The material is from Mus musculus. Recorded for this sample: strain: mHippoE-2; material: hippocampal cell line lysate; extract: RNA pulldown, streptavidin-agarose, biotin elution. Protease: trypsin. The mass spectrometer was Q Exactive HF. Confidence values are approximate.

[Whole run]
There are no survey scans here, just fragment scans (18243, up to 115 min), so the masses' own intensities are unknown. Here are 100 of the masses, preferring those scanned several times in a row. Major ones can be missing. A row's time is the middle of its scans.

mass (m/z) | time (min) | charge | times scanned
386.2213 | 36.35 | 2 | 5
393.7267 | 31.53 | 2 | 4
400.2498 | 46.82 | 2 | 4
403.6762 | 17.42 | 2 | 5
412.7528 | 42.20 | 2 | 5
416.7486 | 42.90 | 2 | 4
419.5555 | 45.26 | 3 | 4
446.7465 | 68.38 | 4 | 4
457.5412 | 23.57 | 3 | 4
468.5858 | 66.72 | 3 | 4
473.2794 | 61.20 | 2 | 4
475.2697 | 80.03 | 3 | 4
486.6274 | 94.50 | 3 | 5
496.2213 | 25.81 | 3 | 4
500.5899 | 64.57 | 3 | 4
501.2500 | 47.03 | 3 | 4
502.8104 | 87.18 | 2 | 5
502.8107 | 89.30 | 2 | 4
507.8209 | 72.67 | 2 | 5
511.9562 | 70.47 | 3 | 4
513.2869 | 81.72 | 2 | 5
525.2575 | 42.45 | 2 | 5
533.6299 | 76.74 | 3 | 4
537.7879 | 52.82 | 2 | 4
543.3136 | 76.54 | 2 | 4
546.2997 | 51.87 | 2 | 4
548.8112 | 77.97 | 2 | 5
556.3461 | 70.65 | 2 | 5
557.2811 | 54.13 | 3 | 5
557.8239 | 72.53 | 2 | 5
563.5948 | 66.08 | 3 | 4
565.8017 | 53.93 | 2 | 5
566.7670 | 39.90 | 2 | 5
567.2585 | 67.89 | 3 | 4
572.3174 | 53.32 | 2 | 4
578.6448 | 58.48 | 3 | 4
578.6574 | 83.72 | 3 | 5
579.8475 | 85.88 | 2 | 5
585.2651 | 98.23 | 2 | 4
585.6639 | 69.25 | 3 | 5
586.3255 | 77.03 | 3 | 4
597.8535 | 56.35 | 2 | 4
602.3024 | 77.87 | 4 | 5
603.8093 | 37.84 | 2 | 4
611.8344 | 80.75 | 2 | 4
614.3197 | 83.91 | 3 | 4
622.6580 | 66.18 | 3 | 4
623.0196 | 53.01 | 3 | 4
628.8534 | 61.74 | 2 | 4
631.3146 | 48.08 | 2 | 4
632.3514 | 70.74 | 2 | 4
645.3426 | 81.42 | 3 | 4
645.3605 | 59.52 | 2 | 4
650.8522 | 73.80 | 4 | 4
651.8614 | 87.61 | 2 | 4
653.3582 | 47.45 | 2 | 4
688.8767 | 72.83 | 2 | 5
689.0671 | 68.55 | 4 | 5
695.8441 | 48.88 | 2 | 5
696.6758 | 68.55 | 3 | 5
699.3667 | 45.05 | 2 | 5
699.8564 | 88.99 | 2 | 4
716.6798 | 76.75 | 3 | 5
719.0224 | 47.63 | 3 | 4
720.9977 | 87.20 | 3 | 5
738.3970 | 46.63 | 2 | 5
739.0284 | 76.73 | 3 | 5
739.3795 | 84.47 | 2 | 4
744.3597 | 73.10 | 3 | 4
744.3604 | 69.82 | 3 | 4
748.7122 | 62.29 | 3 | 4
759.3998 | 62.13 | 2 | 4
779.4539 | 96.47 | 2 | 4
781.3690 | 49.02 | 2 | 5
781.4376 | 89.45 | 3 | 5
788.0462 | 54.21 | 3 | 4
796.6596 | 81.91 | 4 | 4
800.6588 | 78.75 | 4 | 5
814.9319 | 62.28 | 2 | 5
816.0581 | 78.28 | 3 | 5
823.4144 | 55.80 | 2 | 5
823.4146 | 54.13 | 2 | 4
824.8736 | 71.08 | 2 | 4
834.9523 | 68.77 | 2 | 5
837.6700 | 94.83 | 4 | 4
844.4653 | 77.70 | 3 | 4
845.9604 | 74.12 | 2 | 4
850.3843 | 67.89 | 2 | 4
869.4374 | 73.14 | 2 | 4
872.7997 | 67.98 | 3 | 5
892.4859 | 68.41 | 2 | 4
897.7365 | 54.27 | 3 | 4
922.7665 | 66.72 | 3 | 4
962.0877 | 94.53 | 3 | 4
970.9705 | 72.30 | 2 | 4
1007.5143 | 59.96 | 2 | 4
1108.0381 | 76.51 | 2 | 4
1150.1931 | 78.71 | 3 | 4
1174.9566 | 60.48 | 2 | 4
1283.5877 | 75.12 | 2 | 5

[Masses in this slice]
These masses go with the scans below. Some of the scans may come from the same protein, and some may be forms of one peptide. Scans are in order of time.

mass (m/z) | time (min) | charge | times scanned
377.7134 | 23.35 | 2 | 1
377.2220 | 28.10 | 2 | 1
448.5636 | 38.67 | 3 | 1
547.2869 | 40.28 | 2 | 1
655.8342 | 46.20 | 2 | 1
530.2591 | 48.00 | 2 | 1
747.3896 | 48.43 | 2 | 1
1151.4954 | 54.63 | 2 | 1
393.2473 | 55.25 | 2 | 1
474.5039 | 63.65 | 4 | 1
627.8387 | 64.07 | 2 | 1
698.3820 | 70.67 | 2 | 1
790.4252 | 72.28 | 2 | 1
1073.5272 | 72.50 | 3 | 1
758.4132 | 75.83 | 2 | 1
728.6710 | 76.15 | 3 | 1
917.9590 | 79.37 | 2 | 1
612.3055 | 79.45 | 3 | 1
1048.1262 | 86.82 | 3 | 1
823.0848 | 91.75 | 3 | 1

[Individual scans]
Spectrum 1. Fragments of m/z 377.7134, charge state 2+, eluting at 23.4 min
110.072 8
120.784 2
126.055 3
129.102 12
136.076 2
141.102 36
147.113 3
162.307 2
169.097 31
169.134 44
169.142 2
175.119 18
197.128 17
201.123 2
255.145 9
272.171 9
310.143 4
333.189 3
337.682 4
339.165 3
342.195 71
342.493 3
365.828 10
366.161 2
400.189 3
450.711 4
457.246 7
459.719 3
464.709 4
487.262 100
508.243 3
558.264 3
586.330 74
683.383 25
Matched peaks:
ion	m/z
y4	487.262
y5	586.330
y6++	342.195
internal PV-CO	169.134
a2	141.102
b2	169.097
y6	683.383
y1	175.119
internal PV	197.128
y2-NH3	255.145
y2	272.171
y6-H2O++	333.189
Candidate sequences: {"APVSQPR": "99%"}
From: Ras GTPase-activating protein-binding protein 2 (G3bp2, P97379)

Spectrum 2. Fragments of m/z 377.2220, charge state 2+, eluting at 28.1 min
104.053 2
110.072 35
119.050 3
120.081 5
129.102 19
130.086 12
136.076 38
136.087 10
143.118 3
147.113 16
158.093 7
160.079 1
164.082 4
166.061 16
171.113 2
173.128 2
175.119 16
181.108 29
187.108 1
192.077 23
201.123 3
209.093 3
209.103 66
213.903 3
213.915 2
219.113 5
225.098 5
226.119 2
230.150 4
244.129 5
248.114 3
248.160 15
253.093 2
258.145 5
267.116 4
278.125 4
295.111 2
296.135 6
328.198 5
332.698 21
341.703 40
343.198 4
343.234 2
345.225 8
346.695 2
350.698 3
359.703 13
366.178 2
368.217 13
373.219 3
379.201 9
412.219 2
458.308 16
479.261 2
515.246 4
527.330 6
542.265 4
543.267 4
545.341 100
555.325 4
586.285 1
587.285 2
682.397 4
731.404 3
Matched peaks:
ion	m/z
y5	545.341
b2	209.103
y6++	341.703
immonium H	110.072
a2	181.108
y6-H2O++	332.698
y4	458.308
y1	175.119
precursor-H2O++	368.217
y3	345.225
y1-NH3	158.093
y5-H2O	527.330
b3	296.135
internal SLG	258.145
y3-NH3	328.198
internal HS	225.098
y6	682.397
b3-H2O	278.125
internal LG-CO	143.118
internal SL	201.123
internal LG	171.113
internal SL-CO	173.128
Candidate sequences: {"AHSLGIR": "99%"}
From: DENN domain-containing protein 2B (Dennd2b, Q924W7)

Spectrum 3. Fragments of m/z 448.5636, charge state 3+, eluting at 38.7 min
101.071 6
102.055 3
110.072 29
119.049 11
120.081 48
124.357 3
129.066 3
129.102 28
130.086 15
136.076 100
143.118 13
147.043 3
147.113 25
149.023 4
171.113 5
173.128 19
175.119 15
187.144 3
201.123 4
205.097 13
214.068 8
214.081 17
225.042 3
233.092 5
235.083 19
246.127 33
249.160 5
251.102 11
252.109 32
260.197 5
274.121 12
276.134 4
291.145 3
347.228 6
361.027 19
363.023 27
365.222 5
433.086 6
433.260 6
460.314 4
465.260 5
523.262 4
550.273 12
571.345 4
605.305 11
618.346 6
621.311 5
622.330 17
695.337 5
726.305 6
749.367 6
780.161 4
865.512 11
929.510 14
Matched peaks:
ion	m/z
immonium Y	136.076
immonium H	110.072
y1-H2O	129.102
y1	147.113
y1-NH3	130.086
y8	929.510
y8-CH4SO	865.512
y3	347.228
immonium Q	101.071
y8-CH4SO++	433.260
y2	260.197
y8++	465.260
y5-NH3	571.345
y4	460.314
Candidate sequences: {"YNHPPM[Oxidation]QLSLK": "99%"}
From: DENN domain-containing protein 2B (Dennd2b, Q924W7)

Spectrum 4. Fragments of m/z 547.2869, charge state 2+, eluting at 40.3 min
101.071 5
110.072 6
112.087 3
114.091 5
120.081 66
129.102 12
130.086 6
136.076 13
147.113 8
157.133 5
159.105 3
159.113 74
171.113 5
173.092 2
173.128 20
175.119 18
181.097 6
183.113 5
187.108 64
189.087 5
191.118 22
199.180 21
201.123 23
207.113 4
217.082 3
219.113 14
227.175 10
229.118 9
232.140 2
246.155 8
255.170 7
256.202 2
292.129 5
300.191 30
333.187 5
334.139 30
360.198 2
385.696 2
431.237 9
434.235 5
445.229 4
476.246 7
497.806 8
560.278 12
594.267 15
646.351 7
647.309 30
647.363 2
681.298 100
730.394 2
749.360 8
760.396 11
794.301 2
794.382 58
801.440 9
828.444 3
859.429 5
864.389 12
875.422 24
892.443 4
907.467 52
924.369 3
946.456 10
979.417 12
Matched peaks:
ion	m/z
y6	681.298
a2	159.113
b2	187.108
y7	794.382
y8	907.467
b3	300.191
internal LS	201.123
internal LL-CO	199.180
internal LS-CO	173.128
y1	175.119
y5	594.267
internal LL	227.175
y4	434.235
internal LS-H2O	183.113
y3	333.187
y8-H2O++	445.229
immonium R-NH3	112.087
Candidate sequences: {"SVLLSC[Carbamidomethyl]TGTR": "99%"}
From: DENN domain-containing protein 2B (Dennd2b, Q924W7)
Probably mixed in: FADLSEAANR (2+), giving b2 219.113, b3 334.139, y3 360.198, y4 431.237, y5 560.278, y6 647.309, y7 760.396, y8 875.422, y9 946.456

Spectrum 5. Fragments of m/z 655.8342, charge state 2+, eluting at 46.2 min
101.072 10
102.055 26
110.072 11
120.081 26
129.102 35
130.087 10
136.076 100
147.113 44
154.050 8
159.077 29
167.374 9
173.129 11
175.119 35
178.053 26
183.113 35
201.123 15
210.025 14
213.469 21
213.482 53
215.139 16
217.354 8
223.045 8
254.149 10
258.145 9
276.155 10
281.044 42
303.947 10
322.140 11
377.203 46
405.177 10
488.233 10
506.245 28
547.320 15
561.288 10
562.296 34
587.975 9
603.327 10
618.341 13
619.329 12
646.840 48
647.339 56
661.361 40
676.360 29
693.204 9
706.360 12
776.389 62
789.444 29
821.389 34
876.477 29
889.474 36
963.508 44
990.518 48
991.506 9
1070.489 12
Matched peaks:
ion	m/z
y9	963.508
y1	175.119
b2-H2O	183.113
y8	876.477
y6	676.360
y7	789.444
immonium E	102.055
y5	547.320
b2	201.123
a2	173.129
Candidate sequences: {"LSM[Oxidation]SSLETASLR": "99%"}
From: DENN domain-containing protein 2B (Dennd2b, Q924W7)

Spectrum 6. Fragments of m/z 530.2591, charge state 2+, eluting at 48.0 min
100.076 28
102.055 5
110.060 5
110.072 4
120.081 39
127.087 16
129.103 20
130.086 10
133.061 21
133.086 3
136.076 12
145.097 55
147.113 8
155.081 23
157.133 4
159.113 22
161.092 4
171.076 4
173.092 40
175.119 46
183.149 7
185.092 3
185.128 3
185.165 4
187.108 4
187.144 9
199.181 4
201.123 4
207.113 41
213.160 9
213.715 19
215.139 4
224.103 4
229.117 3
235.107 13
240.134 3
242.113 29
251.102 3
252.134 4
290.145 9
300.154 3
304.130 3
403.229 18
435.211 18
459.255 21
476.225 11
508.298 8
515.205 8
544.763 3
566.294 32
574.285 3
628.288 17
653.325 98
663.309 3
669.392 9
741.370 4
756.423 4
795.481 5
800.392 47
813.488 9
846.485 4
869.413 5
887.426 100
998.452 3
Matched peaks:
ion	m/z
y7	887.426
y5	653.325
a2	145.097
y6	800.392
y1	175.119
internal SF-CO	207.113
b2	173.092
immonium F	120.081
y4	566.294
b3-H2O	242.113
b2-H2O	155.081
y7-H2O++	435.211
y3	403.229
internal SF	235.107
immonium Y	136.076
y2	290.145
y7-H2O	869.413
internal LD-CO	201.123
internal SY	251.102
internal LD	229.117
Candidate sequences: {"ATSFSYLDR": "99%"}
From: DENN domain-containing protein 2B (Dennd2b, Q924W7)

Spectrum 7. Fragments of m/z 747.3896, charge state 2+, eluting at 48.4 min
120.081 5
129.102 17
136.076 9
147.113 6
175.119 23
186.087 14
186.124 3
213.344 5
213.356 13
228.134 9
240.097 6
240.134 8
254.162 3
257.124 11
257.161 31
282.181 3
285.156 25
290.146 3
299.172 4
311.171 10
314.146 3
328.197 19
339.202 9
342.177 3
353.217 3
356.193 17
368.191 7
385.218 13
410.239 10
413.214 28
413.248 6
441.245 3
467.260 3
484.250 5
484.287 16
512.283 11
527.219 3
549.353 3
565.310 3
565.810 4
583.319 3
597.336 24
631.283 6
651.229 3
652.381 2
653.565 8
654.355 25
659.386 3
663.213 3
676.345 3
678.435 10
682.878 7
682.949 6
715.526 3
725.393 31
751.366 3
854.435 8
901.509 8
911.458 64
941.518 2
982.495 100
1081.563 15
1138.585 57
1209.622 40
Matched peaks:
ion	m/z
y10	982.495
y9	911.458
y12	1138.585
y13	1209.622
y7	725.393
a4	257.161
b6	413.214
y6	654.355
b4	285.156
y5	597.336
y1	175.119
a5	328.197
b5	356.193
a7	484.287
y11	1081.563
b3	186.087
y3-H2O	385.218
b7	512.283
internal GVA	228.134
y8	854.435
internal AGVA	299.172
b8-H2O	565.310
y2	290.146
b8	583.319
b10-H2O	751.366
Candidate sequences: {"AGGVAGVAGEAGPPLDR": "99%"}
From: DENN domain-containing protein 2B (Dennd2b, Q924W7)

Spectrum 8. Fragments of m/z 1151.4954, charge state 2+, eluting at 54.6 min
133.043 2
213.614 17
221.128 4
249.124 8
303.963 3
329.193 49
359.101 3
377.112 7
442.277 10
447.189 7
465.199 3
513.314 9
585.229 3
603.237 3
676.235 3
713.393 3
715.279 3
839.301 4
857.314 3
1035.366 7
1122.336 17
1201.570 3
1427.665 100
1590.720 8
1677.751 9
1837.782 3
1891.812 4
Matched peaks:
ion	m/z
y13	1427.665
y3	329.193
y4	442.277
y15	1677.751
y5	513.314
b2	249.124
y14	1590.720
internal SEC[Carbamidomethyl]	377.112
b4-H2O	447.189
a2	221.128
y16	1837.782
b7-H2O	857.314
y7	713.393
internal PETEEE	715.279
internal SEC[Carbamidomethyl]-H2O	359.101
b4	465.199
y11	1201.570
immonium C(cam)	133.043
Candidate sequences: {"TFSEC[Carbamidomethyl]SYPETEEEAEALPGR": "99%"}
From: DENN domain-containing protein 2B (Dennd2b, Q924W7)

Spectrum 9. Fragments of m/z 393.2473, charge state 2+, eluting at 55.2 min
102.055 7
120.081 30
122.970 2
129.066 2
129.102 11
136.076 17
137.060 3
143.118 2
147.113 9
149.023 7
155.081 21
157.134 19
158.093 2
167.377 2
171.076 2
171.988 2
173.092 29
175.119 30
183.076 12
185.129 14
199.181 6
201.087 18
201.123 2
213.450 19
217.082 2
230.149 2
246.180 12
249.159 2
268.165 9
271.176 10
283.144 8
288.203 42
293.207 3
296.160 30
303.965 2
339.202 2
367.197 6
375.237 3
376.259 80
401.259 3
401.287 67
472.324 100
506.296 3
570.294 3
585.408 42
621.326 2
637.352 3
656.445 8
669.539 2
Matched peaks:
ion	m/z
y4	472.324
y3	401.287
y2	288.203
y5	585.408
y1	175.119
b3-H2O	296.160
a2	173.092
internal AL-CO	157.134
b2	201.087
internal AL	185.129
b2-H2O	183.076
y2-NH3	271.176
y6	656.445
a1	102.055
b4-H2O	367.197
y5++	293.207
y1-NH3	158.093
Candidate sequences: {"EALALLR": "99%"}
From: E3 ubiquitin-protein ligase TRIM56 (Trim56, Q80VI1)

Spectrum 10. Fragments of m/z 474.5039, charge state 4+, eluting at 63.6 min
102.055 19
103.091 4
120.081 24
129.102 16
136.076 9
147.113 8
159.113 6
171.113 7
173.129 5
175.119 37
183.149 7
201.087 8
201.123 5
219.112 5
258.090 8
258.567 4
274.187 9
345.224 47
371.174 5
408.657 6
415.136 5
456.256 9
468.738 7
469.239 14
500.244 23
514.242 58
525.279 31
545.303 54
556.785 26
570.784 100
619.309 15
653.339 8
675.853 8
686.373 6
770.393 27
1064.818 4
Matched peaks:
ion	m/z
b10++	570.784
b9++	514.242
y5	545.303
y3	345.224
y1	175.119
b7	770.393
immonium E	102.055
b11++	619.309
y2	274.187
y4-H2O	456.256
internal PC[Carbamidomethyl]	258.090
internal AE	201.087
b12++	675.853
b2	171.113
internal PC[Carbamidomethyl]L	371.174
Candidate sequences: {"LGPHIDHPC[Carbamidomethyl]LPLAEAVR": "99%"}
From: E3 ubiquitin-protein ligase TRIM56 (Trim56, Q80VI1)

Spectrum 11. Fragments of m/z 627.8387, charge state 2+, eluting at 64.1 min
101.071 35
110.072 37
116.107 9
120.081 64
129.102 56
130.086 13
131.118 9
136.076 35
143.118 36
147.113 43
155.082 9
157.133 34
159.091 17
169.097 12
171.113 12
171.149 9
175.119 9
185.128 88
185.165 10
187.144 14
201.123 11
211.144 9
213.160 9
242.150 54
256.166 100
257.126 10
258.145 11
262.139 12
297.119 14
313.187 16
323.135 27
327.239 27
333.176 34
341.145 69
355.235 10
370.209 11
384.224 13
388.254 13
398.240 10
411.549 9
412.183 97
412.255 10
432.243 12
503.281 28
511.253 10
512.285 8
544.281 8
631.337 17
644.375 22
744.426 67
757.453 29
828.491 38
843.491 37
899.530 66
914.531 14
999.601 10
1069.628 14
Matched peaks:
ion	m/z
b4	412.183
b3	341.145
y7	744.426
y1-H2O	129.102
internal AVA	242.150
y1	147.113
y8	843.491
immonium Q	101.071
y3	333.176
y5	503.281
b3-H2O	323.135
y6	631.337
internal LQA	313.187
y9	914.531
y1-NH3	130.086
y2	262.139
y4	432.243
internal QAVA	370.209
internal QAVL	412.255
b5	511.253
Candidate sequences: {"[Gln->pyro-Glu]-QTQAVLQAVADK": "99%"}
From: A-kinase anchor protein 12 (Akap12, Q9WTQ5)
Probably mixed in: LAAVAAINAAIQK (2+), giving b2 185.128, b3 256.166, b4 355.235, y3 388.254, y6 644.375, y7 757.453, y8 828.491, y9 899.530, y11 1069.628

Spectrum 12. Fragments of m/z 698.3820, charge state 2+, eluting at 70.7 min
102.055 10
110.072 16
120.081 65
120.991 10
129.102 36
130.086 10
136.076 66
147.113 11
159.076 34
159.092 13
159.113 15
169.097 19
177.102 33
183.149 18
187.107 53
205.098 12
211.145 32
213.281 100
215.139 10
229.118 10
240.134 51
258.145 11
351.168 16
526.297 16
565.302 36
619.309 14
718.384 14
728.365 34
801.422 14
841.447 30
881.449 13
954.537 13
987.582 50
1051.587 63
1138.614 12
Matched peaks:
ion	m/z
immonium Y	136.076
y9	1051.587
b2	187.107
b3-H2O	240.134
y9-CH4SO	987.582
y5	565.302
y1-H2O	129.102
internal SA	159.076
y6	728.365
internal PL	211.145
y7	841.447
b2-H2O	169.097
internal PL-CO	183.149
y3	351.168
y9++	526.297
a2	159.113
y8	954.537
y10	1138.614
y1	147.113
b3	258.145
y1-NH3	130.086
internal TL	215.139
Candidate sequences: {"VSASPLLYTLM[Oxidation]GK": "99%"}
From: Transferrin receptor protein 1 (Tfrc, Q62351)

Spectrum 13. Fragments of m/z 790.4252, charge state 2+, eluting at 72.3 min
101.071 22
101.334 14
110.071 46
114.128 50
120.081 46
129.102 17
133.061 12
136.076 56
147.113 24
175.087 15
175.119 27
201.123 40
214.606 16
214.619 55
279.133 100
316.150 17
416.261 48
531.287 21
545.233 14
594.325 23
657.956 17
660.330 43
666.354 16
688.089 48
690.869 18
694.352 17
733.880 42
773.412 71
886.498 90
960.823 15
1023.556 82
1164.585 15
Matched peaks: -
Candidate sequences: no peptide assigned

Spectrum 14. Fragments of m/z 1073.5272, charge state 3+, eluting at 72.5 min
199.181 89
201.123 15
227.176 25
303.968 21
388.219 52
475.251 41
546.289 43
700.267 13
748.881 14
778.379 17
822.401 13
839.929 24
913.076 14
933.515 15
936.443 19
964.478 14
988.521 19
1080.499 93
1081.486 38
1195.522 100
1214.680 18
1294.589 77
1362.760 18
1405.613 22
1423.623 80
Matched peaks:
ion	m/z
y12	1195.522
y11	1080.499
a2	199.181
y14	1423.623
y13	1294.589
y4	388.219
y6	546.289
y5	475.251
b2	227.176
b16-H2O++	839.929
y14-H2O	1405.613
y9	936.443
b12	1214.680
internal IS	201.123
b9	933.515
y8	822.401
Candidate sequences: {"LISQTGPVHAPIFTM[Oxidation]SVEVDGSNFEASGPSK": "90%"}
From: Interleukin enhancer-binding factor 3 (Ilf3, Q9Z1X4)

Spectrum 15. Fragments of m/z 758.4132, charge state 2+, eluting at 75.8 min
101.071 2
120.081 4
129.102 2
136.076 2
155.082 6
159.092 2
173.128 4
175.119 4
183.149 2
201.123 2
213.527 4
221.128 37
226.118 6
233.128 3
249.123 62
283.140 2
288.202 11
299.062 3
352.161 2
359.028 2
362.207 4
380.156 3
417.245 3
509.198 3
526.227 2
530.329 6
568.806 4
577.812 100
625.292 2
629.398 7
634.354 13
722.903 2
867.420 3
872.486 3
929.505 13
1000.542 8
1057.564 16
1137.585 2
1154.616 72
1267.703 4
Matched peaks:
ion	m/z
y11++	577.812
y11	1154.616
b2	249.123
a2	221.128
y10	1057.564
y8	929.505
y12++	634.354
y2	288.202
y9	1000.542
y5	629.398
y4	530.329
internal PG	155.082
internal PGA	226.118
b3	362.207
y1	175.119
immonium F	120.081
y12	1267.703
y11-H2O++	568.806
y3	417.245
y7	872.486
internal PGAGNE	526.227
internal PGAG	283.140
y11-NH3	1137.585
Candidate sequences: {"TFLPGAGNEVLELR": "99%"}
From: DENN domain-containing protein 2B (Dennd2b, Q924W7)

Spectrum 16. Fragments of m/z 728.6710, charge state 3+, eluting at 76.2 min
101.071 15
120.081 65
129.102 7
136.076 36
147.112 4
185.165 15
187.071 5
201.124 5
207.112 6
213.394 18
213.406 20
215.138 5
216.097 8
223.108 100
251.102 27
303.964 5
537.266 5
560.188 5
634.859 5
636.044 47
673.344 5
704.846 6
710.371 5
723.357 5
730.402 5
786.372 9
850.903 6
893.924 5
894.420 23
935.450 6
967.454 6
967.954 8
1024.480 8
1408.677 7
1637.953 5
Matched peaks:
ion	m/z
a2	223.108
immonium F	120.081
immonium Y	136.076
b2	251.102
immonium Q	101.071
y13++	786.372
internal SQ	216.097
y16++ 13C	967.954
y8	1024.480
y1-H2O	129.102
y12	1408.677
y12++	704.846
y16-CH4SO++	935.450
y16++	967.454
y4	537.266
y15++	893.924
internal GE	187.071
y1	147.112
Candidate sequences: {"SYFSQYGEVVDC[Carbamidomethyl]VIM[Oxidation]KDK": "90%"}
From: DAZ-associated protein 1 (Dazap1, Q9JII5)

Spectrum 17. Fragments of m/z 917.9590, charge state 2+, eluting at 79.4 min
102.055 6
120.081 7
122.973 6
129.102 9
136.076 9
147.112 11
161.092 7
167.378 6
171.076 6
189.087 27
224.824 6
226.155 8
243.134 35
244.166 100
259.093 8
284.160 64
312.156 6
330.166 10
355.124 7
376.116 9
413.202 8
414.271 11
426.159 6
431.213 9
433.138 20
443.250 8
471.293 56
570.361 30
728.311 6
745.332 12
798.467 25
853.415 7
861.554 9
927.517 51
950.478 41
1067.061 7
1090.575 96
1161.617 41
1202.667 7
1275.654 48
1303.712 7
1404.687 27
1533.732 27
Matched peaks:
ion	m/z
y2	244.166
y10	1090.575
b3-H2O	284.160
y5	471.293
y9	927.517
y12	1275.654
y11	1161.617
internal LE	243.134
y6	570.361
y14	1533.732
y13	1404.687
b2	189.087
y8	798.467
b7	745.332
y1	147.112
y4	414.271
b4	431.213
y1-H2O	129.102
immonium Y	136.076
y2-H2O	226.155
internal EE	259.093
b4-H2O	413.202
a2	161.092
b7-NH3	728.311
b2-H2O	171.076
immonium E	102.055
Candidate sequences: {"STLEENAYEDIVGGLPK": "99%"}
From: DENN domain-containing protein 2B (Dennd2b, Q924W7)

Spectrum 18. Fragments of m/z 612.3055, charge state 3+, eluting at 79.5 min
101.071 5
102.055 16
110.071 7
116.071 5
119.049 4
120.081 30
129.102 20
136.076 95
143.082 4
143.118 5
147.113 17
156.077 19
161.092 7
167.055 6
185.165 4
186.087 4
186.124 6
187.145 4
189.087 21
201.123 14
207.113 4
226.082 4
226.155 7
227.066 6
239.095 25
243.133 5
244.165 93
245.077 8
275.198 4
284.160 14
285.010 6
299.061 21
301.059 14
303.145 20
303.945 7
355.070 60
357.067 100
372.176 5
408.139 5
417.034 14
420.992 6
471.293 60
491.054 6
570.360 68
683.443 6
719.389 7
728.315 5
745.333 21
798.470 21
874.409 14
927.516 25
The same neutral mass as scan 17, in a different charge state and at about the same time. Recurring here: scan 17's b2, b7, y1, y2, y5, y6, y8 and y9.
Matched peaks:
ion	m/z
immonium Y	136.076
y2	244.165
y6	570.360
y5	471.293
y9	927.516
b2	189.087
y8	798.470
b7	745.333
y1-H2O	129.102
y1	147.113
immonium E	102.055
b3-H2O	284.160
internal ED	245.077
y2-H2O	226.155
a2	161.092
y7	683.443
internal ED-H2O	227.066
internal LE	243.133
b7-NH3	728.315
internal LEE	372.176
internal YED	408.139
internal NA	186.087
Candidate sequences: {"STLEENAYEDIVGGLPK": "99%"}
From: DENN domain-containing protein 2B (Dennd2b, Q924W7)

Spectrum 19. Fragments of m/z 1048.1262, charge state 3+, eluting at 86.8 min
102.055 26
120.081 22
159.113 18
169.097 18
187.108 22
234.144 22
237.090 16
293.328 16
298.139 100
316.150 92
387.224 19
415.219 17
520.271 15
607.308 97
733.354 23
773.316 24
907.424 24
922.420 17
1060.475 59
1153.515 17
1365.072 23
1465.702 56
Matched peaks:
ion	m/z
b3-H2O	298.139
y5	607.308
b3	316.150
y18++	1060.475
y12	1465.702
immonium E	102.055
y7	907.424
y12++	733.354
b2	187.108
y2	234.144
immonium F	120.081
a4	387.224
b2-H2O	169.097
a2	159.113
y19++	1153.515
b4	415.219
y16++	922.420
Candidate sequences: {"VSEVFDC[Carbamidomethyl]WFESGSM[Oxidation]PYAQVHYPFESK": "90%"}
From: Isoleucine--tRNA ligase, cytoplasmic (Iars1, Q8BU30)

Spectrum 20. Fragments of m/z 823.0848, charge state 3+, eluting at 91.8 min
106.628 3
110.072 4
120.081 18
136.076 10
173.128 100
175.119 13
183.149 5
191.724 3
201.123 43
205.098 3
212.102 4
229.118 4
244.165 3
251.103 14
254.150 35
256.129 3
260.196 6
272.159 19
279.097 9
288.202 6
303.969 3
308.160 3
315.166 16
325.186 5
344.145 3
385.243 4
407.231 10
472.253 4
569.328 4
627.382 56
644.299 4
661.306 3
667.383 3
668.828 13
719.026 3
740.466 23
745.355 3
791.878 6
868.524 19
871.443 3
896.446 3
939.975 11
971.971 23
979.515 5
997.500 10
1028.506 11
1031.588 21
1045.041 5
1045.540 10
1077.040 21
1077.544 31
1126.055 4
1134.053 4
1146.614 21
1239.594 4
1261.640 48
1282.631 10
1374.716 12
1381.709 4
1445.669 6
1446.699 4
Matched peaks:
ion	m/z
a2	173.128
b2	201.123
y19++ 13C	1077.544
y17++	971.971
y19++	1077.040
immonium F	120.081
b3	315.166
y18++	1028.506
y17-CH4SO++	939.975
y3	407.231
immonium Y	136.076
y19-CH4SO++ 13C	1045.540
y8	997.500
y11	1282.631
y2	260.196
y13++	791.878
internal INP	325.186
y19-CH4SO++	1045.041
immonium H	110.072
y20++	1134.053
internal PLGGF	472.253
y7	896.446
y5	667.383
Candidate sequences: {"SINPLGGFVHYGEVTNDFIM[Oxidation]LK": "99%"}
From: Large ribosomal subunit protein uL3 (Rpl3, P27659)
Probably mixed in: ASLLDDYQLPEILR (2+), giving y1 175.119, b3 272.159, y2 288.202, b4 385.243, y5 627.382, y6 740.466, y7 868.524, y8 1031.588, y9 1146.614, y10 1261.640, y11 1374.716

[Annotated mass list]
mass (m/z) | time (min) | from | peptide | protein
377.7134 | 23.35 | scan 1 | APVSQPR | G3bp2
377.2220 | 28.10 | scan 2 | AHSLGIR | Dennd2b
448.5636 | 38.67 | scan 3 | YNHPPM[Oxidation]QLSLK | Dennd2b
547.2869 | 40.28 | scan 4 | SVLLSC[Carbamidomethyl]TGTR | Dennd2b
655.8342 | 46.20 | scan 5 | LSM[Oxidation]SSLETASLR | Dennd2b
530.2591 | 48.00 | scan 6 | ATSFSYLDR | Dennd2b
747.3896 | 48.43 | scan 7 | AGGVAGVAGEAGPPLDR | Dennd2b
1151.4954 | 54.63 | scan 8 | TFSEC[Carbamidomethyl]SYPETEEEAEALPGR | Dennd2b
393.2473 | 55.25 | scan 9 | EALALLR | Trim56
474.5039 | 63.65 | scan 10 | LGPHIDHPC[Carbamidomethyl]LPLAEAVR | Trim56
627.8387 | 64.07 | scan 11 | [Gln->pyro-Glu]-QTQAVLQAVADK | Akap12
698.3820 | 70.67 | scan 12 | VSASPLLYTLM[Oxidation]GK | Tfrc
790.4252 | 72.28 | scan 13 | unassigned | -
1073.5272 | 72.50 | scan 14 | LISQTGPVHAPIFTM[Oxidation]SVEVDGSNFEASGPSK | Ilf3
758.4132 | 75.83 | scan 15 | TFLPGAGNEVLELR | Dennd2b
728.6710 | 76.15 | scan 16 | SYFSQYGEVVDC[Carbamidomethyl]VIM[Oxidation]KDK | Dazap1
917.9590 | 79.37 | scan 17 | STLEENAYEDIVGGLPK | Dennd2b
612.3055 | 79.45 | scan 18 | STLEENAYEDIVGGLPK | Dennd2b
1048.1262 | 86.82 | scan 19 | VSEVFDC[Carbamidomethyl]WFESGSM[Oxidation]PYAQVHYPFESK | Iars1
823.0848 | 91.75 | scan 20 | SINPLGGFVHYGEVTNDFIM[Oxidation]LK | Rpl3

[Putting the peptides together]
- Scans 2, 3, 4, 5, 6, 7, 8, 15, 17 and 18: 9 peptides of DENN domain-containing protein 2B (Dennd2b, Q924W7). These scans cover residues 95-103, 146-162, 228-247, 335-351, 478-494, 534-544, 633-644 and 846-859 of its 1134 residues.
- Scans 9 and 10: 2 peptides of E3 ubiquitin-protein ligase TRIM56 (Trim56, Q80VI1). These scans cover residues 194-210 and 239-245 of its 734 residues.